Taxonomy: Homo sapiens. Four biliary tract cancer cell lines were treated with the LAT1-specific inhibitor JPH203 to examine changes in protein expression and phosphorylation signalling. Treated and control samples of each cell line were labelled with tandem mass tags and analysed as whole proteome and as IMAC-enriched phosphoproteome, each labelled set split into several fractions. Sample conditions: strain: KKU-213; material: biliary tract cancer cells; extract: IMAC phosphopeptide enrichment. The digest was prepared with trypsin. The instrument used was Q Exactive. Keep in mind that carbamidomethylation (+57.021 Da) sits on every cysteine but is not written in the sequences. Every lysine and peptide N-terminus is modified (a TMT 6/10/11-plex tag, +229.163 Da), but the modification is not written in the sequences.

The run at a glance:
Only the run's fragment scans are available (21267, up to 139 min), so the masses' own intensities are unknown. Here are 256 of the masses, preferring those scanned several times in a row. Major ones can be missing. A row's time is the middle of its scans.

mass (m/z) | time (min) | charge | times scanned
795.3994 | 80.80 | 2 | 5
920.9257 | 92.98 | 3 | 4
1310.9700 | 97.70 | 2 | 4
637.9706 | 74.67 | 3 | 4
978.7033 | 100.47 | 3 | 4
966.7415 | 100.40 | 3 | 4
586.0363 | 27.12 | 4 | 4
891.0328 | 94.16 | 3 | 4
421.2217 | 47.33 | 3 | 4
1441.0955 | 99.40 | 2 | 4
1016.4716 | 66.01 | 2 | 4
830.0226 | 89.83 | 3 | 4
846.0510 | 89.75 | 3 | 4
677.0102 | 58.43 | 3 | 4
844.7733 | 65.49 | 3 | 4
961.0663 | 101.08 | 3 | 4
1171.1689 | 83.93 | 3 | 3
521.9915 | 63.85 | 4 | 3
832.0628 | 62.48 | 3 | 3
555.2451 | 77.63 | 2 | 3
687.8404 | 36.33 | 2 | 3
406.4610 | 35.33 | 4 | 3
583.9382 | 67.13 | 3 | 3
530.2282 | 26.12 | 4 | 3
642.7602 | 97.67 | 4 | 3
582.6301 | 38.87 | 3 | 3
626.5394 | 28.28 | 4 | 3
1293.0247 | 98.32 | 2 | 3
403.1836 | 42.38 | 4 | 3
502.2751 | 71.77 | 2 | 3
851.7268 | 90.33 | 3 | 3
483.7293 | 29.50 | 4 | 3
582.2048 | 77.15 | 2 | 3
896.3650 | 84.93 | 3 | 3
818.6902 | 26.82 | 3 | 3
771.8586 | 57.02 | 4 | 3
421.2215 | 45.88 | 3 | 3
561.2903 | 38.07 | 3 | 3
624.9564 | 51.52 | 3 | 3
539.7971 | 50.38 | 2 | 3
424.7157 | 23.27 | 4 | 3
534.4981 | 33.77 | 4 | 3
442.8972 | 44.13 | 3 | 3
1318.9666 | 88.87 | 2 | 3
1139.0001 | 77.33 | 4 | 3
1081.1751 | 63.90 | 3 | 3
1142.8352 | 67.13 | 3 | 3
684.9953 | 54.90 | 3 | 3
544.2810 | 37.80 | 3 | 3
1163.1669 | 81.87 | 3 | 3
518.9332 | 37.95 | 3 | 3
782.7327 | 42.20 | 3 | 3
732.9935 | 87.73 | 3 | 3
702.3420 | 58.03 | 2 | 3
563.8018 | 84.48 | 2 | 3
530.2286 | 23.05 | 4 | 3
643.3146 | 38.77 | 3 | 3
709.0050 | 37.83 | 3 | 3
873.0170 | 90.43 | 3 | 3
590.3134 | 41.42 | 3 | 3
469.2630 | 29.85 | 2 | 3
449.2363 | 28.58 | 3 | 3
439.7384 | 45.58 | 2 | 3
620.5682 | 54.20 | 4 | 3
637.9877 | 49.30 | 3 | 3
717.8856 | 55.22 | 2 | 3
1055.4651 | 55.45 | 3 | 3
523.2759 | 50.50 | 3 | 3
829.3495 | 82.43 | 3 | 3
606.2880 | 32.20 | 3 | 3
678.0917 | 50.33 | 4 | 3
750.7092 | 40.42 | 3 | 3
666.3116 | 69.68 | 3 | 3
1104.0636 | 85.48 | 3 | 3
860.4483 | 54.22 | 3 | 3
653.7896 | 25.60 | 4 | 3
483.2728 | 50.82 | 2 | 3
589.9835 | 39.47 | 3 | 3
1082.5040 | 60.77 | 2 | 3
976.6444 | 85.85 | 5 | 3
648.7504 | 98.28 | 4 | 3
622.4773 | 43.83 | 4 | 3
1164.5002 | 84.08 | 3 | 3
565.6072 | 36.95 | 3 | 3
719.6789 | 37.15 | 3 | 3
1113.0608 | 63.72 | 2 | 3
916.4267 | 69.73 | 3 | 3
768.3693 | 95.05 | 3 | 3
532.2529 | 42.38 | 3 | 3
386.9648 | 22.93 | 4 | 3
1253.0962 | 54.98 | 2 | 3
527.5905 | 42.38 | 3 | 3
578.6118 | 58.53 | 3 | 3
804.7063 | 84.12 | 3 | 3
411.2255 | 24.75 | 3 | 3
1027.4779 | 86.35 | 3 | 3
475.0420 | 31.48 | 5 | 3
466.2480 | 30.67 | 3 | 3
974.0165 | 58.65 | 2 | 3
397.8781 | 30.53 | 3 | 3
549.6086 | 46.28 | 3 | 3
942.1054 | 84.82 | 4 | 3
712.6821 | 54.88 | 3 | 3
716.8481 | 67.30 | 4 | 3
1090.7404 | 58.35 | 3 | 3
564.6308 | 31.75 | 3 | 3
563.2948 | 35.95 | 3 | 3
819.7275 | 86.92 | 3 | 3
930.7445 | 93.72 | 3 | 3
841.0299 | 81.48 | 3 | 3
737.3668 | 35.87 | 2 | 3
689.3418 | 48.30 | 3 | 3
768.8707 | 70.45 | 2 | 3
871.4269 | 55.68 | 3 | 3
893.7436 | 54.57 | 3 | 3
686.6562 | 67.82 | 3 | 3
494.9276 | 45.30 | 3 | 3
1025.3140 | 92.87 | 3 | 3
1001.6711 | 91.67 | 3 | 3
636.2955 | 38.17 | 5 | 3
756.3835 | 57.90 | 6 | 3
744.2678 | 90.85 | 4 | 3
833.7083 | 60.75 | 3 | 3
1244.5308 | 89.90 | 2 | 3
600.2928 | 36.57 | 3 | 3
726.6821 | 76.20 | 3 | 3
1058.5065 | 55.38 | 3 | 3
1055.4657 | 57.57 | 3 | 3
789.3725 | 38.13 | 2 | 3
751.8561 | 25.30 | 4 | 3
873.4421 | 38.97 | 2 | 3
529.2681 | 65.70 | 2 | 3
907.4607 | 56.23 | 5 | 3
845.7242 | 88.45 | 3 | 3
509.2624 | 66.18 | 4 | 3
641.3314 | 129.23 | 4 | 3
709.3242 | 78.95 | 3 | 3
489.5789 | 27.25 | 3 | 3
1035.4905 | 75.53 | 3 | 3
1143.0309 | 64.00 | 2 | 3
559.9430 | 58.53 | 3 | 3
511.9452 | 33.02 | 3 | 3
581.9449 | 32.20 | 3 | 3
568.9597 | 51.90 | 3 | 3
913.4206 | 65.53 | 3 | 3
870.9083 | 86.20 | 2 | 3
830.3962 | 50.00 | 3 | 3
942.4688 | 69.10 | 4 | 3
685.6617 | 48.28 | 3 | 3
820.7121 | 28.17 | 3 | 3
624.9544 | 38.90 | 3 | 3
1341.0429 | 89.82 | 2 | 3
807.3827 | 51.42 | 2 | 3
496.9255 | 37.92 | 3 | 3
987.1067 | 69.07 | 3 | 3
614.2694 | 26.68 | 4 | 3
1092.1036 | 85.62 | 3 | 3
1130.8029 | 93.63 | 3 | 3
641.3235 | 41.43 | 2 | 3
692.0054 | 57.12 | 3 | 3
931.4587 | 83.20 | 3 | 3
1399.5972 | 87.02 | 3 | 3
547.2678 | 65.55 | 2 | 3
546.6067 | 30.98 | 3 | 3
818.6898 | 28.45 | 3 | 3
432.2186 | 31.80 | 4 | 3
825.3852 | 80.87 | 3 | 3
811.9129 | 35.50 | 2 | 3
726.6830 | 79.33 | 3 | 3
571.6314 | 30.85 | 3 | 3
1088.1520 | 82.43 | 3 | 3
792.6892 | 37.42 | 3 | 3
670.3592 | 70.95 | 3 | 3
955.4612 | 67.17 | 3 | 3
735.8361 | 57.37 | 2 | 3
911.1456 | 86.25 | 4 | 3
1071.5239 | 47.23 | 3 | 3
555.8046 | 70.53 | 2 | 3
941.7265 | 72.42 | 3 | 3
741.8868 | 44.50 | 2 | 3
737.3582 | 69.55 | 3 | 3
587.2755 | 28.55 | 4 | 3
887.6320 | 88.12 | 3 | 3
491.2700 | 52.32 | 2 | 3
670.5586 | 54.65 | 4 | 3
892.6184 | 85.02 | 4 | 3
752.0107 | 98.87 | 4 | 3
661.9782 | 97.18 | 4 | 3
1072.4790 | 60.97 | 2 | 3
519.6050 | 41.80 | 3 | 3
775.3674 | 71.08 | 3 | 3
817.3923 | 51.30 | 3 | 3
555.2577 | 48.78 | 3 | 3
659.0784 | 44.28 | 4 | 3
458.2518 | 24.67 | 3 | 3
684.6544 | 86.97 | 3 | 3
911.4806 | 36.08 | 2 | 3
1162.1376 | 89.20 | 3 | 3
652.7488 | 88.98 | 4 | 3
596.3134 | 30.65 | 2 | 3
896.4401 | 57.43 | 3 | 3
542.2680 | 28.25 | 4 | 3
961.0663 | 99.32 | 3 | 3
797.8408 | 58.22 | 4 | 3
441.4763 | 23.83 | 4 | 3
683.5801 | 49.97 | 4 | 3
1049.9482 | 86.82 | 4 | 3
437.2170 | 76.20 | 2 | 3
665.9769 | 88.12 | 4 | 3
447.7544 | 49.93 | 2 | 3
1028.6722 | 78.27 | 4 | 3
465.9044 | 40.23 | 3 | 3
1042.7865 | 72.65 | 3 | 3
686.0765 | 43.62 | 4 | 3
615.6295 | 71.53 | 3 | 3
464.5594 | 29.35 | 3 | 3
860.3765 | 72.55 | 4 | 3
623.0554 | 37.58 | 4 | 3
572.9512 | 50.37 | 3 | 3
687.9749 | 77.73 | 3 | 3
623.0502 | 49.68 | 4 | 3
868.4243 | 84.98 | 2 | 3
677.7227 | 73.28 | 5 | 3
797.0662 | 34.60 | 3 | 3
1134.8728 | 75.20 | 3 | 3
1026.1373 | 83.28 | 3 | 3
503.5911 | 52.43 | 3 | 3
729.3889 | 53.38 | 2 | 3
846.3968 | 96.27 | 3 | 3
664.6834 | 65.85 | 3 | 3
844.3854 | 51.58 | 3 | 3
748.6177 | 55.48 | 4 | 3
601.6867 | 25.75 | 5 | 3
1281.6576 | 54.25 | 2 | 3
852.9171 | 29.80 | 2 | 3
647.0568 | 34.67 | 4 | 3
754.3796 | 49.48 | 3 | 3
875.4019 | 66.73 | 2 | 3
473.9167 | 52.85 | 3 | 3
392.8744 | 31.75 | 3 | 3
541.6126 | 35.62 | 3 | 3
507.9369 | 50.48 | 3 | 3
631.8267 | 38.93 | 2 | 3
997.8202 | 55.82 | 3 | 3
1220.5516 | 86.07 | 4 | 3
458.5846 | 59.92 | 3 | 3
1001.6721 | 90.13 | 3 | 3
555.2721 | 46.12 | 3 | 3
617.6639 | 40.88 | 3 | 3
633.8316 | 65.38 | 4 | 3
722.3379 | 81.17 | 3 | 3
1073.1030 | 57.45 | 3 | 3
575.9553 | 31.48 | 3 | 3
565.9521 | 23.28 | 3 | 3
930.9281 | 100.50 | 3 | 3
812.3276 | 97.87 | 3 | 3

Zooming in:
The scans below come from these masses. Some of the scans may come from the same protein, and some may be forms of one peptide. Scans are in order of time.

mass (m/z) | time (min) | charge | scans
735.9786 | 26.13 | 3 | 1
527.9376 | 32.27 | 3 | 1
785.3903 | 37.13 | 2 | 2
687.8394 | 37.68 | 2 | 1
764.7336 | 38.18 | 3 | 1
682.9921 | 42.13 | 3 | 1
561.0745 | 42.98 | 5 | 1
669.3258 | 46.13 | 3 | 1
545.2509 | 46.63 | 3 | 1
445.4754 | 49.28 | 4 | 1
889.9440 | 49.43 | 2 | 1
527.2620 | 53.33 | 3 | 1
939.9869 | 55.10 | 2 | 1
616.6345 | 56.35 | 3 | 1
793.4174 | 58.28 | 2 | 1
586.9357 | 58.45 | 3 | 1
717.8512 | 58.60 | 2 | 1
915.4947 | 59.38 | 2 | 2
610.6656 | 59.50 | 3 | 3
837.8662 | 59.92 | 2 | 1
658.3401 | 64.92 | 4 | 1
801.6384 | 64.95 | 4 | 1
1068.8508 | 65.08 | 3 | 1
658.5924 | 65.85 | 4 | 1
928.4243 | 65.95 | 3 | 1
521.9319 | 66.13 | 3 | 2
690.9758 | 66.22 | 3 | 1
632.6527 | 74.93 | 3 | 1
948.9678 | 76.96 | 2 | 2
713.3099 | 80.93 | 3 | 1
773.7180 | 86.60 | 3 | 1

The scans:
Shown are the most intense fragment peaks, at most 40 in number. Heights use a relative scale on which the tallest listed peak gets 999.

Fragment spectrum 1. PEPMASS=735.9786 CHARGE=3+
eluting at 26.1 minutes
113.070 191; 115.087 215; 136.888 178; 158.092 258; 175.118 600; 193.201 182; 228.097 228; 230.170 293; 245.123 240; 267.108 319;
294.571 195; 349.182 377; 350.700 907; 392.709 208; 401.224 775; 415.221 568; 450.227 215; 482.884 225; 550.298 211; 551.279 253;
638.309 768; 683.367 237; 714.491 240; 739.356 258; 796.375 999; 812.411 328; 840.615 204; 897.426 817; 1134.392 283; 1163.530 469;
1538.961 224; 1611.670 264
Leading candidate: SRTGS[+79.9663]ESS[+79.9663]QTGTSTTSSR
Est. probability: 0.45
Competing matches: SRTGS[+79.9663]ES[+79.9663]SQTGTSTTSSR 0.30; S[+79.9663]RTGSESS[+79.9663]QTGTSTTSSR 0.10; S[+79.9663]RTGSES[+79.9663]SQTGTSTTSSR 0.05
Assigned peaks, assuming the first:
* 158.092 = y1-NH3
* 175.118 = y1
* 230.170 = tag ion
* 245.123 = y2-NH3
* 349.182 = y3
* 350.700 = b5-H3PO4²⁺
* 415.221 = b6-H3PO4²⁺
* 450.227 = y4
* 551.279 = y5
* 638.309 = y6
* 739.356 = y7
* 796.375 = y8
* 897.426 = y9

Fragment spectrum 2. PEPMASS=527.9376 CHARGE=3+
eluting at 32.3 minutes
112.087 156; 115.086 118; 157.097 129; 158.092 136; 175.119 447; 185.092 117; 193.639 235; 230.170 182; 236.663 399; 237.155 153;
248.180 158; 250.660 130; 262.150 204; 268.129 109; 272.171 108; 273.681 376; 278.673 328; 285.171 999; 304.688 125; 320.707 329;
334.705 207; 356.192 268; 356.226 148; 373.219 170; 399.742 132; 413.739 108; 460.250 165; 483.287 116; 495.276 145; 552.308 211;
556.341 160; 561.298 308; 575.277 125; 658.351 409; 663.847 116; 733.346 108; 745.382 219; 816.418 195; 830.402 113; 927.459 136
Leading candidate: RNS[+79.9663]VASPTSPTR
Est. probability: 0.99
Competing matches: none
Assigned peaks:
* 112.087 = immonium R-NH3
* 157.097 = int. SP-CO
* 158.092 = y1-NH3
* 175.119 = y1
* 185.092 = int. SP
* 193.639 = b1²⁺
* 230.170 = tag ion
* 250.660 = b2²⁺
* 285.171 = b3-H3PO4²⁺
* 334.705 = b4-H3PO4²⁺
* 356.192 = y3-NH3
* 373.219 = y3
* 413.739 = b6-H3PO4²⁺
* 460.250 = y4
* 483.287 = b2-NH3
* 495.276 = precursor-H3PO4³⁺
* 561.298 = y5
* 658.351 = y6
* 745.382 = y7
* 816.418 = y8

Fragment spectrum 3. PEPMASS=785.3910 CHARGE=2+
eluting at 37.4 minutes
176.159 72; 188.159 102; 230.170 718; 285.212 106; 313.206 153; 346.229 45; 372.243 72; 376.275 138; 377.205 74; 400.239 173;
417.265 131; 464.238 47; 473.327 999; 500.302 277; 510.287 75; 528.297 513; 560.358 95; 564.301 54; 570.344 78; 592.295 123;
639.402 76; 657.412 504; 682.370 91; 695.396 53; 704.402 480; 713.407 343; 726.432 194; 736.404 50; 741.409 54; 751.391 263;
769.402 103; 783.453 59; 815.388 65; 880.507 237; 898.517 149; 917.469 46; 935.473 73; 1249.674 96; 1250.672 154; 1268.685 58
Leading candidate: M[+15.9949]SQPGS[+79.9663]PSPK
Est. probability: 0.99
Competing matches: none
Assigned peaks:
* 230.170 = tag ion
* 376.275 = y1
* 377.205 = b1
* 400.239 = b2-CH4SO
* 464.238 = b2
* 473.327 = y2
* 528.297 = b3-CH4SO
* 560.358 = y3
* 564.301 = a3
* 592.295 = b3
* 639.402 = y4-H2O
* 657.412 = y4
* 682.370 = b5-CH4SO
* 726.432 = y5-H3PO4
* 736.404 = precursor-H3PO4²⁺
* 783.453 = y6-H3PO4
* 815.388 = b6-H3PO4
* 880.507 = y7-H3PO4

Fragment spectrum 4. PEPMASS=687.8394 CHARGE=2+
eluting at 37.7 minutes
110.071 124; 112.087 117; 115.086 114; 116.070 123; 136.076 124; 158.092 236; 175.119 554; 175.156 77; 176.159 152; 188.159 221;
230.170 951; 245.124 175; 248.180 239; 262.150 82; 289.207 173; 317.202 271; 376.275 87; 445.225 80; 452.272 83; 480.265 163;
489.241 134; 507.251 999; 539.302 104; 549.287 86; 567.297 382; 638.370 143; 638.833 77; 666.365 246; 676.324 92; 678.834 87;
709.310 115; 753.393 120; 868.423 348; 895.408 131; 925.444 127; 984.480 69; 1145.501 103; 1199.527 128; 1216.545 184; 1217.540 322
Leading candidate: SYSVSDGSTSR
Est. probability: 0.99
Competing matches: none
Assigned peaks:
* 112.087 = immonium R-NH3
* 136.076 = immonium Y
* 158.092 = y1-NH3
* 175.119 = y1
* 230.170 = tag ion
* 245.124 = y2-NH3
* 262.150 = y2
* 289.207 = a1
* 317.202 = b1
* 452.272 = a2
* 480.265 = b2
* 489.241 = y5-H2O
* 507.251 = y5
* 539.302 = a3
* 549.287 = b3-H2O
* 567.297 = b3
* 638.370 = a4
* 666.365 = b4
* 678.834 = precursor-H2O²⁺
* 709.310 = y7
* 753.393 = b5
* 868.423 = b6
* 895.408 = y9
* 925.444 = b7

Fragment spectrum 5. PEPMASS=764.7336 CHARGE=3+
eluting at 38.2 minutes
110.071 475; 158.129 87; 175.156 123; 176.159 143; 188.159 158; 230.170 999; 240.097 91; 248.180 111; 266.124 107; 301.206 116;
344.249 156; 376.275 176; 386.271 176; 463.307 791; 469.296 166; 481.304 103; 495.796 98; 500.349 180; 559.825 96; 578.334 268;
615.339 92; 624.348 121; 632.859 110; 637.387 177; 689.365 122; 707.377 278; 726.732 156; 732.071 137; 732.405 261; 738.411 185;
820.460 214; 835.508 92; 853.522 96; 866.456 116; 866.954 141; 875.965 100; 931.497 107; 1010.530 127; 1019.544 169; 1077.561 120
Leading candidate: RRS[+79.9663]LQHQEQLEDSK
Est. probability: 0.99
Competing matches: none
Assigned peaks:
* 110.071 = immonium H
* 230.170 = tag ion
* 376.275 = y1
* 386.271 = b1
* 463.307 = y2
* 578.334 = y3
* 689.365 = y4-H2O
* 707.377 = y4
* 732.071 = precursor-H3PO4³⁺
* 732.405 = precursor-H3PO4³⁺+i
* 820.460 = y5
* 866.456 = b12-H3PO4²⁺
* 866.954 = b12-H3PO4²⁺+i
* 931.497 = y6-NH3
* 1077.561 = y7

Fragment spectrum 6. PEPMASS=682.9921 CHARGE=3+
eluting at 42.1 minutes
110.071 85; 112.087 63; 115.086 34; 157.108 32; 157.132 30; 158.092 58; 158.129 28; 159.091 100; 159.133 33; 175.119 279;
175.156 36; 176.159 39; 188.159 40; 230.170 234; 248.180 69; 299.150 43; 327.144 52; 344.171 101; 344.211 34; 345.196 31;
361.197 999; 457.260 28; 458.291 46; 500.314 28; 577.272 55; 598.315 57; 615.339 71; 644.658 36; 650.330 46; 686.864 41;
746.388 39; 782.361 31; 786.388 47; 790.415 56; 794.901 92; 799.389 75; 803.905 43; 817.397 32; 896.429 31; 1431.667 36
Leading candidate: NRDS[+79.9663]DKTDTDWR
Est. probability: 0.55
Competing matches: NRDSDKT[+79.9663]DTDWR 0.45
Assigned peaks, assuming the first:
* 112.087 = immonium R-NH3
* 157.108 = y1-H2O
* 158.092 = y1-NH3
* 159.091 = immonium W
* 175.119 = y1
* 230.170 = tag ion
* 344.171 = y2-NH3
* 344.211 = b1
* 361.197 = y2
* 500.314 = b2
* 577.272 = y4
* 598.315 = b3-NH3
* 615.339 = b3
* 650.330 = precursor-H3PO4³⁺
* 686.864 = b8-H3PO4²⁺
* 794.901 = b10-H3PO4²⁺
* 799.389 = b5-H3PO4

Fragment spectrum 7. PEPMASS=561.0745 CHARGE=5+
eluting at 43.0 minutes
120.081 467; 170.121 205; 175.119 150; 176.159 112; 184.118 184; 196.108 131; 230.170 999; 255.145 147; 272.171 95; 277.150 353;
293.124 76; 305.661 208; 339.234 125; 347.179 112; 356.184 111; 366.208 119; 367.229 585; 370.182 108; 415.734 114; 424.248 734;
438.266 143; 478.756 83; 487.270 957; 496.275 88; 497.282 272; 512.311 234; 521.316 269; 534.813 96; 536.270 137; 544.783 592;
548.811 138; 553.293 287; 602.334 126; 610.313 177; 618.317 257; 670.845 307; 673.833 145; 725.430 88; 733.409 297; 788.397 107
Leading candidate: HADGEKEDQFN[+0.9840]GS[+79.9663]PPRPQPR
Est. probability: 0.90
Competing matches: none
Assigned peaks:
* 120.081 = immonium F
* 175.119 = y1
* 184.118 = b1²⁺
* 230.170 = tag ion
* 255.145 = y2-NH3
* 272.171 = y2
* 277.150 = b3²⁺
* 305.661 = b4²⁺
* 339.234 = a1
* 366.208 = b6³⁺
* 367.229 = b1
* 370.182 = b5²⁺
* 415.734 = y7-NH3²⁺
* 424.248 = y7²⁺
* 438.266 = b2
* 487.270 = y9-H3PO4²⁺
* 497.282 = y4
* 544.783 = y10-H3PO4²⁺
* 548.811 = b6²⁺
* 553.293 = b3
* 602.334 = int. KED
* 610.313 = b4
* 618.317 = y11-H3PO4²⁺
* 670.845 = b8²⁺
* 733.409 = y6-NH3

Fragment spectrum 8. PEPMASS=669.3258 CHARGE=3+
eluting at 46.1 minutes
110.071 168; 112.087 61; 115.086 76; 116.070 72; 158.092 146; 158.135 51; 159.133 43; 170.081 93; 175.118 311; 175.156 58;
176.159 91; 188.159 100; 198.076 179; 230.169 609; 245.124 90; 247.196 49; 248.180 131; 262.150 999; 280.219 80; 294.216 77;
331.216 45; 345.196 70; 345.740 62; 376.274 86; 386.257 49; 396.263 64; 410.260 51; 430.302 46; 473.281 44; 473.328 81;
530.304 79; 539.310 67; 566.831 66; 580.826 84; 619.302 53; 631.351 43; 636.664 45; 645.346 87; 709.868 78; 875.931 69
Leading candidate: KMTGS[+79.9663]NTEEIDSR
Est. probability: 0.80
Competing matches: KMTGSNT[+79.9663]EEIDSR 0.10; KMT[+79.9663]GSNTEEIDSR 0.05
Assigned peaks, assuming the first:
* 112.087 = immonium R-NH3
* 158.092 = y1-NH3
* 175.118 = y1
* 230.169 = tag ion
* 245.124 = y2-NH3
* 262.150 = y2
* 294.216 = b1²⁺
* 410.260 = b3²⁺
* 473.281 = b5-H3PO4²⁺
* 530.304 = b6-H3PO4²⁺
* 580.826 = b7-H3PO4²⁺
* 619.302 = y5
* 636.664 = precursor-H3PO4³⁺
* 645.346 = b8-H3PO4²⁺
* 709.868 = b9-H3PO4²⁺

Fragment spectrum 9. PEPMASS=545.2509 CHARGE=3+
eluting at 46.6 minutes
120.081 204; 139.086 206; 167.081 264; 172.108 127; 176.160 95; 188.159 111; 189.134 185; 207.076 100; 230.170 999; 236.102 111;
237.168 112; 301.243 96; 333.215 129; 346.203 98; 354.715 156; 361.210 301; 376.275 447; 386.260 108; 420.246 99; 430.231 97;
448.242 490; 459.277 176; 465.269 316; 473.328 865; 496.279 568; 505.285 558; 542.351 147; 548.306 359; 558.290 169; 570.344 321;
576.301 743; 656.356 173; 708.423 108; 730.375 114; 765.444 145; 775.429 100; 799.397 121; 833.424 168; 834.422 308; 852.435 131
Leading candidate: MSQPGS[+79.9663]PS[+79.9663]PK
Est. probability: 0.90
Competing matches: none
Assigned peaks:
* 230.170 = tag ion
* 237.168 = y2²⁺
* 333.215 = a1
* 361.210 = b1
* 376.275 = y1
* 420.246 = a2
* 430.231 = b2-H2O
* 448.242 = b2
* 473.328 = y2
* 542.351 = y3-H3PO4
* 548.306 = a3
* 558.290 = b3-H2O
* 576.301 = b3
* 730.375 = b5
* 799.397 = b6-H3PO4

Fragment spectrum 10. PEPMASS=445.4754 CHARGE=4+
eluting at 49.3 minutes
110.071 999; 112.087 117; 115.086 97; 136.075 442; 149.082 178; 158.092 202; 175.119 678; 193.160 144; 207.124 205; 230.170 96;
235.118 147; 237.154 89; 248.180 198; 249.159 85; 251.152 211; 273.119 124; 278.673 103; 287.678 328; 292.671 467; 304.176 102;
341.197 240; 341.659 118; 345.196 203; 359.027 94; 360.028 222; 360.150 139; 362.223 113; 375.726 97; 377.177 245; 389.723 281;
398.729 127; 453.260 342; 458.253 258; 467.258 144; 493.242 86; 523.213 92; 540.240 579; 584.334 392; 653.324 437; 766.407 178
Leading candidate: DRT[+79.9663]PPHLLYSDR
Est. probability: 0.99
Competing matches: none
Assigned peaks:
* 110.071 = immonium H
* 112.087 = immonium R-NH3
* 136.075 = immonium Y
* 158.092 = y1-NH3
* 175.119 = y1
* 207.124 = int. PH-CO
* 230.170 = tag ion
* 235.118 = int. PH
* 251.152 = b2²⁺
* 273.119 = y2-NH3
* 292.671 = b3-H3PO4²⁺
* 341.197 = b4-H3PO4²⁺
* 341.659 = b3²⁺
* 345.196 = b1
* 360.150 = y3-NH3
* 377.177 = y3
* 389.723 = b5-H3PO4²⁺
* 458.253 = b6-H3PO4²⁺
* 523.213 = y4-NH3
* 540.240 = y4
* 584.334 = b3-H3PO4
* 653.324 = y5
* 766.407 = y6

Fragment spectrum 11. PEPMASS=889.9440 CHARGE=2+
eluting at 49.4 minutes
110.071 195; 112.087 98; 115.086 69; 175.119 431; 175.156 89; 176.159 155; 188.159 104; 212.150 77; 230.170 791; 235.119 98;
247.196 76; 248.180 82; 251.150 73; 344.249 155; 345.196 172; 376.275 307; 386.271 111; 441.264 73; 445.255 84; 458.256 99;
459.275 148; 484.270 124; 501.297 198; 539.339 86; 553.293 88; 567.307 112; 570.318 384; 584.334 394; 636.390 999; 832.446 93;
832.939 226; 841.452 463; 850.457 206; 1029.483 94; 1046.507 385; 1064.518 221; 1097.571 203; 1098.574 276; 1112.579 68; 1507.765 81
Leading candidate: DRT[+79.9663]PPHLLYSDR
Est. probability: 0.90
Competing matches: none
Assigned peaks:
* 110.071 = immonium H
* 112.087 = immonium R-NH3
* 175.119 = y1
* 230.170 = tag ion
* 345.196 = b1
* 445.255 = int. PPHL
* 458.256 = b6-H3PO4²⁺
* 484.270 = b2-NH3
* 501.297 = b2
* 584.334 = b3-H3PO4
* 1097.571 = y9
* 1098.574 = y9+i

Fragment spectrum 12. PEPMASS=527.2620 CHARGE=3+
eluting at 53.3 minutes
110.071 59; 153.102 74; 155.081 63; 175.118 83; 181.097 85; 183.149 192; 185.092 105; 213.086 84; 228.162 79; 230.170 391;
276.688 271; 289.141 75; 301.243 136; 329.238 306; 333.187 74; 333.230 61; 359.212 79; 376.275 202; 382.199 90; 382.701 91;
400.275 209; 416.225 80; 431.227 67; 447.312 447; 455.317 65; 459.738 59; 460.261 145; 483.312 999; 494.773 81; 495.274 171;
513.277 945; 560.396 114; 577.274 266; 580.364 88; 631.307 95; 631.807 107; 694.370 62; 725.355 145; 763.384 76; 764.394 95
Leading candidate: VAT[+79.9663]PLPDPM[+15.9949]ASR
Est. probability: 0.99
Competing matches: none
Assigned peaks:
* 175.118 = y1
* 230.170 = tag ion
* 289.141 = y5²⁺
* 301.243 = a1
* 329.238 = b1
* 333.187 = y3
* 400.275 = b2
* 416.225 = y4-CH4SO
* 483.312 = b3-H3PO4
* 513.277 = y5-CH4SO
* 577.274 = y5
* 580.364 = b4-H3PO4
* 725.355 = y7-CH4SO

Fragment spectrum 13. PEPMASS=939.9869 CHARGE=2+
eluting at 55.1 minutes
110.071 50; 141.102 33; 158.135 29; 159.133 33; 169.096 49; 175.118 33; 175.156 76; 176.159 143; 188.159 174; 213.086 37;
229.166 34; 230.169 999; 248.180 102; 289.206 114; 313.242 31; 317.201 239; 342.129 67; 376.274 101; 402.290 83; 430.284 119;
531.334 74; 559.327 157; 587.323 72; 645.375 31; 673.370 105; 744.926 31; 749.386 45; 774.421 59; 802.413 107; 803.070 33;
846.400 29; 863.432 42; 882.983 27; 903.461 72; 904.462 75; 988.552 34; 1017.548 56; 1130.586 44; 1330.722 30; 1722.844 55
Leading candidate: SLENETLNKEED
Est. probability: 0.99
Competing matches: none
Assigned peaks:
* 230.169 = tag ion
* 289.206 = a1
* 317.201 = b1
* 402.290 = a2
* 430.284 = b2
* 531.334 = a3
* 559.327 = b3
* 645.375 = a4
* 673.370 = b4
* 749.386 = y4
* 774.421 = a5
* 802.413 = b5
* 846.400 = y5-NH3
* 863.432 = y5
* 903.461 = b6
* 904.462 = b6+i
* 1130.586 = b8

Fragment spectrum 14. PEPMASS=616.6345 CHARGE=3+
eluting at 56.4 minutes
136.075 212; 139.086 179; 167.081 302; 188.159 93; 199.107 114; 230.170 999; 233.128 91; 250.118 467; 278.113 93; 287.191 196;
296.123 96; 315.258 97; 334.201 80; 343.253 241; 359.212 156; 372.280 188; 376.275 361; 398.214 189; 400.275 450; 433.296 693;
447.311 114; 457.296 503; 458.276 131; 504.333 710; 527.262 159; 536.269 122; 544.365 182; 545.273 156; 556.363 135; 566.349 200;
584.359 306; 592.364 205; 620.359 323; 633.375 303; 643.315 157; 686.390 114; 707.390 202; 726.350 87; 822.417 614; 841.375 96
Leading candidate: LNYSDES[+79.9663]PEAGK
Est. probability: 0.99
Competing matches: none
Assigned peaks:
* 136.075 = immonium Y
* 230.170 = tag ion
* 250.118 = int. NY-CO
* 278.113 = int. NY
* 315.258 = a1
* 343.253 = b1
* 376.275 = y1
* 433.296 = y2
* 457.296 = b2
* 504.333 = y3
* 592.364 = a3
* 620.359 = b3
* 633.375 = y4
* 707.390 = b4
* 822.417 = b5

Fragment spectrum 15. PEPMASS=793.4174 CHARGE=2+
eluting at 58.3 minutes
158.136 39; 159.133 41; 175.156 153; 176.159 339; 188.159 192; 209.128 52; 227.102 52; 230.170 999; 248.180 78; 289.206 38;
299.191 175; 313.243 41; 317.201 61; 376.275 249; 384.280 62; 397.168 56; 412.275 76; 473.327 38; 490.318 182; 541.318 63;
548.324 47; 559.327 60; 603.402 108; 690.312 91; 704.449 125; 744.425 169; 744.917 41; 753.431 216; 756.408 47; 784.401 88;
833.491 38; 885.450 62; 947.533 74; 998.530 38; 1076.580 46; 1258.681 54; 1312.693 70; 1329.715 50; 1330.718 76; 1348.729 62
Leading candidate: S[+79.9663]LENETLNK
Est. probability: 0.99
Competing matches: none
Assigned peaks:
* 230.170 = tag ion
* 376.275 = y1
* 397.168 = b1
* 412.275 = b2-H3PO4
* 490.318 = y2
* 541.318 = b3-H3PO4
* 603.402 = y3
* 704.449 = y4
* 744.425 = precursor-H3PO4²⁺
* 784.401 = precursor-H2O²⁺
* 833.491 = y5
* 885.450 = b6-H3PO4
* 947.533 = y6
* 998.530 = b7-H3PO4
* 1076.580 = y7

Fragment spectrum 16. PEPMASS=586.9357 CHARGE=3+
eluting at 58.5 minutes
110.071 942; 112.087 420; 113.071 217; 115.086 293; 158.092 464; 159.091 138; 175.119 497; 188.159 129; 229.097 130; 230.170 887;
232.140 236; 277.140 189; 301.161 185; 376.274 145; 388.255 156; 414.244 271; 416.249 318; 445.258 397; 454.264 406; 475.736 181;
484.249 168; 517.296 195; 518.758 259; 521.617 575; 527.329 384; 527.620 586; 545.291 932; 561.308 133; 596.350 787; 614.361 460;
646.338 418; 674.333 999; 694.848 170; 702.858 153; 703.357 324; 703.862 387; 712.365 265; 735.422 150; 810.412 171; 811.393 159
Leading candidate: WEEHRS[+79.9663]LLS[+79.9663]GR
Est. probability: 0.99
Competing matches: none
Assigned peaks:
* 110.071 = immonium H
* 112.087 = immonium R-NH3
* 158.092 = y1-NH3
* 159.091 = immonium W
* 175.119 = y1
* 230.170 = tag ion
* 232.140 = y2
* 301.161 = y3-H3PO4
* 388.255 = a1
* 414.244 = y4-H3PO4
* 416.249 = b1
* 475.736 = b5-NH3²⁺
* 484.249 = b5²⁺
* 517.296 = a2
* 518.758 = b6-H3PO4²⁺
* 527.329 = y5-H3PO4
* 545.291 = b2
* 646.338 = a3
* 674.333 = b3
* 811.393 = b4

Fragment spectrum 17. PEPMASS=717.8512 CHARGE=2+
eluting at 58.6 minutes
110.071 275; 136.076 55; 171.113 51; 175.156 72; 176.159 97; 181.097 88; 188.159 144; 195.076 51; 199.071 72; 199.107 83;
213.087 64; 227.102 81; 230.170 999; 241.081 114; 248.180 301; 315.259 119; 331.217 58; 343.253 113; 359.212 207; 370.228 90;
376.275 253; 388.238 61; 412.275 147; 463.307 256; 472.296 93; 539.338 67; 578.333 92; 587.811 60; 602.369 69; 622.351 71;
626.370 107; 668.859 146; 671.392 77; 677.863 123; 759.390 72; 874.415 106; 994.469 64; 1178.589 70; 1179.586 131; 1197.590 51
Leading candidate: LS[+79.9663]MTDDSK
Est. probability: 0.90
Competing matches: LSMT[+79.9663]DDSK 0.10
Assigned peaks, assuming the first:
* 230.170 = tag ion
* 315.259 = a1
* 343.253 = b1
* 376.275 = y1
* 412.275 = b2-H3PO4
* 463.307 = y2
* 578.333 = y3
* 668.859 = precursor-H3PO4²⁺
* 759.390 = b5-H3PO4
* 874.415 = b6-H3PO4
* 994.469 = y7-H3PO4

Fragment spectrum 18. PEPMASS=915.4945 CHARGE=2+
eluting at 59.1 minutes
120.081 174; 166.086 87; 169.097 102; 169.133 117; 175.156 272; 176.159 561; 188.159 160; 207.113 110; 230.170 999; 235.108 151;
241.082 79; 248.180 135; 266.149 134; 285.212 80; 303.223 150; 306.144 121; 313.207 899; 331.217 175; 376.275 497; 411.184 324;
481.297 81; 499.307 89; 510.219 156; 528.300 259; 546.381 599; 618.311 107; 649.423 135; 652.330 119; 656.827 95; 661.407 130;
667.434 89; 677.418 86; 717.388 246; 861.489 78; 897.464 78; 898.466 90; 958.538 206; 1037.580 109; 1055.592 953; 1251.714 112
Leading candidate: T[+79.9663]PAPVPPAEDGIK
Est. probability: 0.99
Competing matches: none
Assigned peaks:
* 230.170 = tag ion
* 266.149 = int. PAP
* 376.275 = y1
* 411.184 = b1
* 481.297 = b3-H3PO4
* 510.219 = int. PPAED
* 528.300 = y8²⁺
* 546.381 = y3
* 661.407 = y4
* 677.418 = b5-H3PO4
* 861.489 = y6
* 958.538 = y7
* 1037.580 = y8-H2O
* 1055.592 = y8
* 1251.714 = y10

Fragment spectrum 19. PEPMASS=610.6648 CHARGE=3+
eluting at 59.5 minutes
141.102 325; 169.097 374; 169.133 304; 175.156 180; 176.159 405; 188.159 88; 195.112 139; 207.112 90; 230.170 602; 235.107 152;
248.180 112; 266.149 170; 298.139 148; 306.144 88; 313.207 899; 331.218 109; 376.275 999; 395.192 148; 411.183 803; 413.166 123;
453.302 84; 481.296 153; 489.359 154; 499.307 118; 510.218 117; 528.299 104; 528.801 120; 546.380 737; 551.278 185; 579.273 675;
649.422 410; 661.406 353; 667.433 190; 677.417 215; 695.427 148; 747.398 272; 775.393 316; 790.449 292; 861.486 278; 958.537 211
The same neutral mass as scan 18, in a different charge state and at about the same time. Shared peaks include scan 18's b1, y1, y3, y4, y6, y7 and y8²⁺.
Leading candidate: T[+79.9663]PAPVPPAEDGIK
Est. probability: 0.99
Competing matches: none
Assigned peaks:
* 141.102 = int. PA-CO
* 169.097 = int. PA
* 195.112 = int. PP
* 230.170 = tag ion
* 266.149 = int. PAP
* 298.139 = int. PAE
* 376.275 = y1
* 395.192 = int. PPAE
* 411.183 = b1
* 413.166 = int. PAED
* 481.296 = b3-H3PO4
* 489.359 = y2
* 510.218 = int. PPAED
* 528.299 = y8²⁺
* 528.801 = y8²⁺+i
* 546.380 = y3
* 551.278 = a3
* 579.273 = b3
* 661.406 = y4
* 677.417 = b5-H3PO4
* 747.398 = a5
* 775.393 = b5
* 790.449 = y5
* 861.486 = y6
* 958.537 = y7

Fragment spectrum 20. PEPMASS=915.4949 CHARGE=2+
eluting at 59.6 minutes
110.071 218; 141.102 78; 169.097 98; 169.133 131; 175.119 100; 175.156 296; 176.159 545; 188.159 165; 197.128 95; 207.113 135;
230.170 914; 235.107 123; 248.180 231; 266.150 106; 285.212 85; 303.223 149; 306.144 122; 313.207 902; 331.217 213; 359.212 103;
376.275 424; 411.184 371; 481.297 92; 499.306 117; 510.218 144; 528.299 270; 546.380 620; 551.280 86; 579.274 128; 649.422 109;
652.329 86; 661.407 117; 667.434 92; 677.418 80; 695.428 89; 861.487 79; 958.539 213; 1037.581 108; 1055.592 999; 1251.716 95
Same precursor as scan 18. Recurring here: that scan's y1, y3, y4, y6, y7, y8, y8²⁺ and y10.
Leading candidate: T[+79.9663]PAPVPPAEDGIK
Est. probability: 0.99
Competing matches: none
Assigned peaks:
* 141.102 = int. PA-CO
* 169.097 = int. PA
* 169.133 = int. PV-CO
* 197.128 = int. PV
* 230.170 = tag ion
* 266.150 = int. PAP
* 376.275 = y1
* 411.184 = b1
* 481.297 = b3-H3PO4
* 510.218 = int. PPAED
* 528.299 = y8²⁺
* 546.380 = y3
* 551.280 = a3
* 579.274 = b3
* 661.407 = y4
* 677.418 = b5-H3PO4
* 861.487 = y6
* 958.539 = y7
* 1037.581 = y8-H2O
* 1055.592 = y8
* 1251.716 = y10

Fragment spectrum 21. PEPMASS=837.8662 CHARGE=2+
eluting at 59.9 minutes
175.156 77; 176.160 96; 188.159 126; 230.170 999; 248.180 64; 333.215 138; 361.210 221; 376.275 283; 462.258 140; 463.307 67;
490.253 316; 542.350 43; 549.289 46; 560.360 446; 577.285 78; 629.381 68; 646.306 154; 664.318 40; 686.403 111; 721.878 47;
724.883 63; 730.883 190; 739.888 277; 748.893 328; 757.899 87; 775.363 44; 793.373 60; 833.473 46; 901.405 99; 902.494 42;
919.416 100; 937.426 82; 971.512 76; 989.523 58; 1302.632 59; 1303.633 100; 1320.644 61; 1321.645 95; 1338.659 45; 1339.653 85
Leading candidate: MESS[+79.9663]FGS[+79.9663]PSK
Est. probability: 0.98
Competing matches: none
Assigned peaks:
* 230.170 = tag ion
* 333.215 = a1
* 361.210 = b1
* 376.275 = y1
* 462.258 = a2
* 463.307 = y2
* 490.253 = b2
* 542.350 = y3-H2O
* 549.289 = a3
* 560.360 = y3
* 577.285 = b3
* 629.381 = y4-H3PO4
* 646.306 = b4-H3PO4
* 686.403 = y5-H3PO4
* 793.373 = b5-H3PO4
* 833.473 = y6-H3PO4

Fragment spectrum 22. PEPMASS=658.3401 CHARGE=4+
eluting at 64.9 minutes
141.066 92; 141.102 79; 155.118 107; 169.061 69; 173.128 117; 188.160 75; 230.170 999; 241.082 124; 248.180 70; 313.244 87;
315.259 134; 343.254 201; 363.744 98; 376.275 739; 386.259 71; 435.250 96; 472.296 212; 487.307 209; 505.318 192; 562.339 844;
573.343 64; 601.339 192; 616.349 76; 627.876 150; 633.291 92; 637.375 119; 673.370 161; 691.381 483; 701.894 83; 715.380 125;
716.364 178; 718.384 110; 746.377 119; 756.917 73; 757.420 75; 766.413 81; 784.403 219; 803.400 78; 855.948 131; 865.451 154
Leading candidate: IEENS[+79.9663]LKEEESIEGEK
Est. probability: 0.98
Competing matches: none
Assigned peaks:
* 230.170 = tag ion
* 315.259 = a1
* 343.254 = b1
* 376.275 = y1
* 472.296 = b2
* 487.307 = y2-H2O
* 505.318 = y2
* 562.339 = y3
* 573.343 = a3
* 601.339 = b3
* 616.349 = int. KEE
* 627.876 = b7-H3PO4²⁺
* 673.370 = y4-H2O
* 691.381 = y4
* 715.380 = b4
* 756.917 = b9-H3PO4²⁺
* 757.420 = b9-H3PO4²⁺+i
* 784.403 = b5-H3PO4

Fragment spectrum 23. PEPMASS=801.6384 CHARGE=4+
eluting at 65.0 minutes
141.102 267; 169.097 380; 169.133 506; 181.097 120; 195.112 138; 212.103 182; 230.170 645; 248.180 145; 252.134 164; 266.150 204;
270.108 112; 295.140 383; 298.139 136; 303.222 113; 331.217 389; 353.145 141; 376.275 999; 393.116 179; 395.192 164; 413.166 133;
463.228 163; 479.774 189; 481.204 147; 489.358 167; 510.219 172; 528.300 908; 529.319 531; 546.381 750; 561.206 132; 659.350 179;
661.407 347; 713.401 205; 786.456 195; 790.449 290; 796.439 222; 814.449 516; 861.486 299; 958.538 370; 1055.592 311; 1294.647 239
Against scan 20, the neutral mass is about 1373.55 Da heavier. Recurring here: that scan's y1, y3, y4, y6, y7, y8 and y8²⁺.
Leading candidate: TPTPSTPGDT[+79.9663]QPNT[+79.9663]PAPVPPAEDGIK
Est. probability: 0.90
Competing matches: TPTPST[+79.9663]PGDTQPNT[+79.9663]PAPVPPAEDGIK 0.05
Assigned peaks, assuming the first:
* 141.102 = int. PA-CO
* 169.097 = int. PA
* 195.112 = int. PP
* 212.103 = int. PN
* 230.170 = tag ion
* 266.150 = int. PAP
* 270.108 = int. PGD
* 298.139 = int. PAE
* 303.222 = a1
* 331.217 = b1
* 376.275 = y1
* 393.116 = int. PNT[+79.9663]
* 395.192 = int. PPAE
* 413.166 = int. PAED
* 479.774 = y7²⁺
* 489.358 = y2
* 510.219 = int. PPAED
* 528.300 = y8²⁺
* 529.319 = b3
* 546.381 = y3
* 561.206 = int. PNT[+79.9663]PA
* 661.407 = y4
* 713.401 = b5
* 786.456 = a6
* 790.449 = y5
* 796.439 = b6-H2O
* 814.449 = b6
* 861.486 = y6
* 958.538 = y7
* 1055.592 = y8
* 1294.647 = b11-H3PO4

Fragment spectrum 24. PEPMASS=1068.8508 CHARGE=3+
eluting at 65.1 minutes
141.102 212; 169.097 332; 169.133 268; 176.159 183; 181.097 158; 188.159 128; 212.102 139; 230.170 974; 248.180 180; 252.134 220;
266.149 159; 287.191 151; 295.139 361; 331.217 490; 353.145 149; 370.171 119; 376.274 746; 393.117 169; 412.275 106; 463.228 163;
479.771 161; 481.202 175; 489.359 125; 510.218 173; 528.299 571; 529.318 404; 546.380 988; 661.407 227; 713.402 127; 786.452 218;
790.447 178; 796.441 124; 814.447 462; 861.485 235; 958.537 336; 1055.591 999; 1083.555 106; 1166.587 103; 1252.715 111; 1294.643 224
Leading candidate: TPTPSTPGDT[+79.9663]QPNT[+79.9663]PAPVPPAEDGIK isolated at M+1
Est. probability: 0.90
Competing matches: TPTPSTPGDT[+79.9663]QPN[+0.9840]T[+79.9663]PAPVPPAEDGIK 0.10
Assigned peaks, assuming the first:
* 141.102 = int. PA-CO
* 169.097 = int. PA
* 212.102 = int. PN
* 230.170 = tag ion
* 266.149 = int. PAP
* 331.217 = b1
* 376.274 = y1
* 393.117 = int. PNT[+79.9663]
* 479.771 = y7²⁺
* 489.359 = y2
* 510.218 = int. PPAED
* 528.299 = y8²⁺
* 529.318 = b3
* 546.380 = y3
* 661.407 = y4
* 713.402 = b5
* 786.452 = a6
* 790.447 = y5
* 796.441 = b6-H2O
* 814.447 = b6
* 861.485 = y6
* 958.537 = y7
* 1055.591 = y8
* 1083.555 = b9
* 1166.587 = b10-H3PO4
* 1294.643 = b11-H3PO4

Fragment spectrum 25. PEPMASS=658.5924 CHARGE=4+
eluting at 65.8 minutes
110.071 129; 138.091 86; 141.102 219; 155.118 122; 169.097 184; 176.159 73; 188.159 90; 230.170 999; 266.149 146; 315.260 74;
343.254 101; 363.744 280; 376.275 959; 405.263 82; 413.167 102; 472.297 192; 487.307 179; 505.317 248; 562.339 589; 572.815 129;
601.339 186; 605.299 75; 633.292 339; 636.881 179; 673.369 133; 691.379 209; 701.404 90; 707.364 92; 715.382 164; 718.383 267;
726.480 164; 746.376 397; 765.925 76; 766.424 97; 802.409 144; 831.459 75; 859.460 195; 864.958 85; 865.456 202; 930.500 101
Leading candidate: IEENSLKEEES[+79.9663]IEGEK isolated at M+1
Est. probability: 0.99
Competing matches: none
Assigned peaks:
* 230.170 = tag ion
* 315.260 = a1
* 343.254 = b1
* 376.275 = y1
* 472.297 = b2
* 487.307 = y2-H2O
* 505.317 = y2
* 562.339 = y3
* 601.339 = b3
* 636.881 = b7²⁺
* 673.369 = y4-H2O
* 691.379 = y4
* 701.404 = b8²⁺
* 715.382 = b4
* 765.925 = b9²⁺
* 766.424 = b9²⁺+i
* 802.409 = b5
* 864.958 = b11-H3PO4²⁺
* 865.456 = b11-H3PO4²⁺+i

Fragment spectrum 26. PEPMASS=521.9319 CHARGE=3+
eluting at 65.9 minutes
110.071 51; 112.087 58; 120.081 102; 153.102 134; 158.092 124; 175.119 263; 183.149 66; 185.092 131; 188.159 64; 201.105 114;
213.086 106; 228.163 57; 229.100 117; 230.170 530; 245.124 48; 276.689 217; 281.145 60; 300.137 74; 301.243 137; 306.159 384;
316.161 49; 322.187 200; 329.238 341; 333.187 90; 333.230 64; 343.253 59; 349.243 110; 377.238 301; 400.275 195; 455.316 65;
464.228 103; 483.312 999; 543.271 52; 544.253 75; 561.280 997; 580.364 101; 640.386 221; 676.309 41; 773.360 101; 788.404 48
Compared with scan 12, this peptide measures about 15.99 Da lighter. Shared peaks include that scan's b1, b2, y1 and y3. Moved by the same mass, divided by the ion's charge: scan 12's y5 to 561.280, y5²⁺ to 281.145.
Leading candidate: VAT[+79.9663]PLPDPMASR
Est. probability: 0.99
Competing matches: none
Assigned peaks:
* 112.087 = immonium R-NH3
* 158.092 = y1-NH3
* 175.119 = y1
* 185.092 = int. PD-CO
* 201.105 = int. PM-CO
* 213.086 = int. PD
* 229.100 = int. PM
* 230.170 = tag ion
* 245.124 = y2-NH3
* 281.145 = y5²⁺
* 300.137 = int. PMA
* 301.243 = a1
* 316.161 = y3-NH3
* 329.238 = b1
* 333.187 = y3
* 400.275 = b2
* 464.228 = y4
* 483.312 = b3-H3PO4
* 543.271 = y5-H2O
* 544.253 = y5-NH3
* 561.280 = y5
* 580.364 = b4-H3PO4
* 676.309 = y6
* 773.360 = y7

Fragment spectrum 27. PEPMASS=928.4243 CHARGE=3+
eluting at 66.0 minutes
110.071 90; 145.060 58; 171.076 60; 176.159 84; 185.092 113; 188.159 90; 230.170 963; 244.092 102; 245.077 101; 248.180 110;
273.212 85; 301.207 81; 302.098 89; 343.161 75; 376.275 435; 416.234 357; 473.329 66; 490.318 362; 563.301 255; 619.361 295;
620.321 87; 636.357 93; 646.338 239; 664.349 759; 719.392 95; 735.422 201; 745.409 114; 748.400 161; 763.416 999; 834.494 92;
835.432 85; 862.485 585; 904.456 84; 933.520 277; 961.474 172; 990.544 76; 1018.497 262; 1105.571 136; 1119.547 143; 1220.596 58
Leading candidate: ADFTVVAGDEGSSTTGGS[+79.9663]SEENK
Est. probability: 0.85
Competing matches: ADFTVVAGDEGSSTTGGSS[+79.9663]EENK 0.10
Assigned peaks, assuming the first:
* 145.060 = int. GS
* 230.170 = tag ion
* 244.092 = int. EN
* 245.077 = int. DE
* 273.212 = a1
* 301.207 = b1
* 302.098 = int. GDE
* 343.161 = int. VAGD
* 376.275 = y1
* 416.234 = b2
* 490.318 = y2
* 563.301 = b3
* 619.361 = y3
* 636.357 = a4
* 646.338 = b4-H2O
* 664.349 = b4
* 735.422 = a5
* 745.409 = b5-H2O
* 748.400 = y4
* 763.416 = b5
* 834.494 = a6
* 835.432 = y5
* 862.485 = b6
* 904.456 = y6-H3PO4
* 933.520 = b7
* 961.474 = y7-H3PO4
* 990.544 = b8
* 1018.497 = y8-H3PO4
* 1105.571 = b9
* 1119.547 = y9-H3PO4
* 1220.596 = y10-H3PO4

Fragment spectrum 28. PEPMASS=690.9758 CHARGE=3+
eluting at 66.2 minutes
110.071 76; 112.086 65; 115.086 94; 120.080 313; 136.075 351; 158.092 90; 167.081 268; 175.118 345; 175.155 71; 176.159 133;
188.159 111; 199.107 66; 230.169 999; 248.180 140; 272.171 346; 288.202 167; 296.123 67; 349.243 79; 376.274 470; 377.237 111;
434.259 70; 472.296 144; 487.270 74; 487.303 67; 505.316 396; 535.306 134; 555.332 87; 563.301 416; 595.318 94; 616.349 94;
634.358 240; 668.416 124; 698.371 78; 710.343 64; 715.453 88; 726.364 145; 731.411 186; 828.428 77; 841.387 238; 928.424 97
Leading candidate: FGEYN[+0.9840]S[+79.9663]NMSPEEK
Est. probability: 0.75
Competing matches: FGEYNSNMS[+79.9663]PEEK isolated at M+1 0.05
Assigned peaks, assuming the first:
* 120.080 = immonium F
* 136.075 = immonium Y
* 230.169 = tag ion
* 349.243 = a1
* 376.274 = y1
* 377.237 = b1
* 434.259 = b2
* 487.303 = y2-H2O
* 505.316 = y2
* 535.306 = a3
* 563.301 = b3
* 616.349 = y3-H2O
* 634.358 = y3
* 698.371 = a4
* 726.364 = b4
* 731.411 = y4
* 841.387 = b5

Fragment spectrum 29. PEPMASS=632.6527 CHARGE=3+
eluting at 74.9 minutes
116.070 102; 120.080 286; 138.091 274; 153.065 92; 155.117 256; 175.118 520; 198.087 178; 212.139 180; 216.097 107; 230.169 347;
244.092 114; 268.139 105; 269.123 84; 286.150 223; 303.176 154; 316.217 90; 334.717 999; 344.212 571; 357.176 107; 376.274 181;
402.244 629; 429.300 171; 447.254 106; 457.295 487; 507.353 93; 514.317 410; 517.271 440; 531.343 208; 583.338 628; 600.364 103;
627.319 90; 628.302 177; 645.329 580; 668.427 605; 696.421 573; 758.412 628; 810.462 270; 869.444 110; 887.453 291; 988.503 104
Leading candidate: NLGS[+79.9663]INTELQDVQR
Est. probability: 0.99
Competing matches: none
Assigned peaks:
* 175.118 = y1
* 198.087 = int. NT-H2O
* 216.097 = int. NT
* 230.169 = tag ion
* 244.092 = int. QD
* 286.150 = y2-NH3
* 303.176 = y2
* 316.217 = a1
* 344.212 = b1
* 357.176 = int. LQD
* 402.244 = y3
* 429.300 = a2
* 457.295 = b2
* 514.317 = b3
* 517.271 = y4
* 583.338 = b4-H3PO4
* 627.319 = y5-H2O
* 628.302 = y5-NH3
* 645.329 = y5
* 696.421 = b5-H3PO4
* 758.412 = y6
* 810.462 = b6-H3PO4
* 869.444 = y7-H2O
* 887.453 = y7
* 988.503 = y8

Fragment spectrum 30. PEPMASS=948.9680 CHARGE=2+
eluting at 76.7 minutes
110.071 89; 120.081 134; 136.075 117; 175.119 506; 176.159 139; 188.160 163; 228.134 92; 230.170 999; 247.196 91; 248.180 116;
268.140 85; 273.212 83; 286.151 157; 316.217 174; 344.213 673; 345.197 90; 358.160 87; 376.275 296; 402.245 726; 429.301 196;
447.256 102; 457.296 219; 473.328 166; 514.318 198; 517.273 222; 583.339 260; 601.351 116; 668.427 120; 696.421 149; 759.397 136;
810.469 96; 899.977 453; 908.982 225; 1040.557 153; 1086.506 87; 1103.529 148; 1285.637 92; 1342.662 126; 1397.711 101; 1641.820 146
Compared with scan 29, this peptide measures about 0.99 Da heavier. The peaks in common include that scan's b1, b2, b3, y1, y3 and y4. Moved by the same mass: scan 29's y6 to 759.397.
Leading candidate: NLGSINT[+79.9663]ELQ[+0.9840]DVQR
Est. probability: 0.90
Competing matches: none
Assigned peaks:
* 175.119 = y1
* 228.134 = int. IN
* 230.170 = tag ion
* 286.151 = y2-NH3
* 316.217 = a1
* 344.213 = b1
* 358.160 = int. LQ[+0.9840]D
* 402.245 = y3
* 429.301 = a2
* 457.296 = b2
* 514.318 = b3
* 517.273 = y4
* 583.339 = b4-H2O
* 601.351 = b4
* 696.421 = b5-H2O
* 759.397 = y6
* 810.469 = b6-H2O
* 899.977 = precursor-H3PO4²⁺
* 1040.557 = b8-H3PO4
* 1285.637 = y11-H3PO4
* 1342.662 = y12-H3PO4
* 1397.711 = b11-H3PO4

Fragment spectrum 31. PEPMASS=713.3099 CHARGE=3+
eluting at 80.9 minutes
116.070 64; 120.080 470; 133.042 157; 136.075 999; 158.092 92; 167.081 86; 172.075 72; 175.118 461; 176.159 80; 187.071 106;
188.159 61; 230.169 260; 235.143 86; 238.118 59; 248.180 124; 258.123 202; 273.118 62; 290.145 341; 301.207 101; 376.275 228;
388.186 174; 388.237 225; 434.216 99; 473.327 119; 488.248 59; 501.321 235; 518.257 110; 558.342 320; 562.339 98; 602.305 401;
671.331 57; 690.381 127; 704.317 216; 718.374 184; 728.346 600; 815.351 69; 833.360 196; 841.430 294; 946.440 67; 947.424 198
Leading candidate: ASIGCCS[+79.9663]FIEGELDDR
Est. probability: 0.99
Competing matches: none
Assigned peaks:
* 120.080 = immonium F
* 133.042 = immonium C(cam)
* 158.092 = y1-NH3
* 175.118 = y1
* 187.071 = int. EG
* 230.169 = tag ion
* 273.118 = y2-NH3
* 290.145 = y2
* 301.207 = b1
* 388.237 = b2
* 473.327 = a3
* 501.321 = b3
* 518.257 = y4
* 558.342 = b4
* 690.381 = a5
* 704.317 = y6
* 718.374 = b5
* 815.351 = y7-H2O
* 833.360 = y7
* 946.440 = y8
* 947.424 = b7-H3PO4

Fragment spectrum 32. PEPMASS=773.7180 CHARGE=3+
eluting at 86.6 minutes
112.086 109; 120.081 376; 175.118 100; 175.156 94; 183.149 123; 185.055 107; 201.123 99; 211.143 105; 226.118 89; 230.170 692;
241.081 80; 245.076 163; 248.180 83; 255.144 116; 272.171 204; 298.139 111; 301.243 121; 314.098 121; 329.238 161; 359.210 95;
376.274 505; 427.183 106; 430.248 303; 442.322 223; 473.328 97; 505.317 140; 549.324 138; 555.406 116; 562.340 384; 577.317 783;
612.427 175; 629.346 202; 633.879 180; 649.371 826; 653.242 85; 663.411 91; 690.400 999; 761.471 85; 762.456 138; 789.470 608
Leading candidate: EAFLVLS[+79.9663]DEEDISGEK
Est. probability: 0.99
Competing matches: none
Assigned peaks:
* 120.081 = immonium F
* 201.123 = int. IS
* 230.170 = tag ion
* 245.076 = int. DE
* 359.210 = b1
* 376.274 = y1
* 430.248 = b2
* 505.317 = y2
* 549.324 = a3
* 562.340 = y3
* 577.317 = b3
* 649.371 = y4
* 690.400 = b4
* 761.471 = a5
* 762.456 = y5
* 789.470 = b5

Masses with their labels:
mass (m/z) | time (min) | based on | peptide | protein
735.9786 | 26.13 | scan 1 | SRTGS[+79.9663]ESS[+79.9663]QTGTSTTSSR (site uncertain) | EIF4B
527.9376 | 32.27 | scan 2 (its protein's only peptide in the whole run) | RNS[+79.9663]VASPTSPTR | CCDC120 (rests on one peptide)
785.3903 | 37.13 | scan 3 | M[+15.9949]SQPGS[+79.9663]PSPK | CHD4
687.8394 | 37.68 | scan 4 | SYSVSDGSTSR | CHD4
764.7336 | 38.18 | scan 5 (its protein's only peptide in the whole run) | RRS[+79.9663]LQHQEQLEDSK | PIMREG (rests on one peptide)
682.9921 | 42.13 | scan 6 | NRDS[+79.9663]DKTDTDWR (site uncertain) | EIF4B
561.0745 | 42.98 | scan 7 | HADGEKEDQFN[+0.9840]GS[+79.9663]PPRPQPR | VIRMA
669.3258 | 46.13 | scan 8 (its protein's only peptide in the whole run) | KMTGS[+79.9663]NTEEIDSR (site uncertain) | OXR1 (rests on one peptide)
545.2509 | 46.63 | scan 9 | MSQPGS[+79.9663]PS[+79.9663]PK | CHD4
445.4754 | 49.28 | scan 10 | DRT[+79.9663]PPHLLYSDR | RBM15B
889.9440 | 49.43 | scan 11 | DRT[+79.9663]PPHLLYSDR | RBM15B
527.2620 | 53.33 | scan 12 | VAT[+79.9663]PLPDPM[+15.9949]ASR | DSG2
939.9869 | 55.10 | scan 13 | SLENETLNKEED | EIF4B
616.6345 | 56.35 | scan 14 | LNYSDES[+79.9663]PEAGK | SENP6
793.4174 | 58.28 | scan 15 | S[+79.9663]LENETLNK | EIF4B
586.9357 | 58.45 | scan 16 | WEEHRS[+79.9663]LLS[+79.9663]GR | DSG2
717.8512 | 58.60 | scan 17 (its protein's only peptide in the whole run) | LS[+79.9663]MTDDSK (site uncertain) | BIRC6 (rests on one peptide)
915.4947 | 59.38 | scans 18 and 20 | T[+79.9663]PAPVPPAEDGIK | CHD4
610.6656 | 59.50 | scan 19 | T[+79.9663]PAPVPPAEDGIK | CHD4
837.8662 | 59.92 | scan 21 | MESS[+79.9663]FGS[+79.9663]PSK | ATF7IP
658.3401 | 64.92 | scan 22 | IEENS[+79.9663]LKEEESIEGEK | CHD4
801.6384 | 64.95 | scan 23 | TPTPSTPGDT[+79.9663]QPNT[+79.9663]PAPVPPAEDGIK (site uncertain) | CHD4
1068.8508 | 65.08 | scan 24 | TPTPSTPGDT[+79.9663]QPNT[+79.9663]PAPVPPAEDGIK isolated at M+1 | CHD4
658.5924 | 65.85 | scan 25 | IEENSLKEEES[+79.9663]IEGEK isolated at M+1 | CHD4
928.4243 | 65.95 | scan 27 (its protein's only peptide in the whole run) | ADFTVVAGDEGSSTTGGS[+79.9663]SEENK (site uncertain) | LIG3 (rests on one peptide)
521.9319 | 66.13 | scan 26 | VAT[+79.9663]PLPDPMASR | DSG2
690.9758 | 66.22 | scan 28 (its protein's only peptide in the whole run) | FGEYN[+0.9840]S[+79.9663]NMSPEEK (modification uncertain) | NOP14 (rests on one peptide)
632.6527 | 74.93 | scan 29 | NLGS[+79.9663]INTELQDVQR | SEC22B
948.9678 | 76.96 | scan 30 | NLGSINT[+79.9663]ELQ[+0.9840]DVQR | SEC22B
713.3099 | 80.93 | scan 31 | ASIGCCS[+79.9663]FIEGELDDR | DSG2
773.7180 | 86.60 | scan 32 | EAFLVLS[+79.9663]DEEDISGEK | ATF7IP

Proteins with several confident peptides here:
- Scans 1, 6, 13 and 15: 4 peptides of Eukaryotic translation initiation factor 4B (EIF4B, P23588). These scans cover residues 189-200, 418-435 and 445-456 of its 611 residues.
- Scans 3, 4, 9, 18, 19, 20, 22, 23, 24 and 25: 5 peptides of Chromodomain-helicase-DNA-binding protein 4 (CHD4, Q14839). These scans cover residues 328-338 and 1530-1581 of its 1912 residues.
- Scans 12, 16, 26 and 31: 3 peptides of Desmoglein-2 (DSG2, Q14126). These scans cover residues 718-728, 809-824 and 920-931 of its 1118 residues.
- Scans 21 and 32: 2 peptides of Activating transcription factor 7-interacting protein 1 (ATF7IP, Q6VMQ6). These scans cover residues 471-480 and 490-505 of its 1270 residues.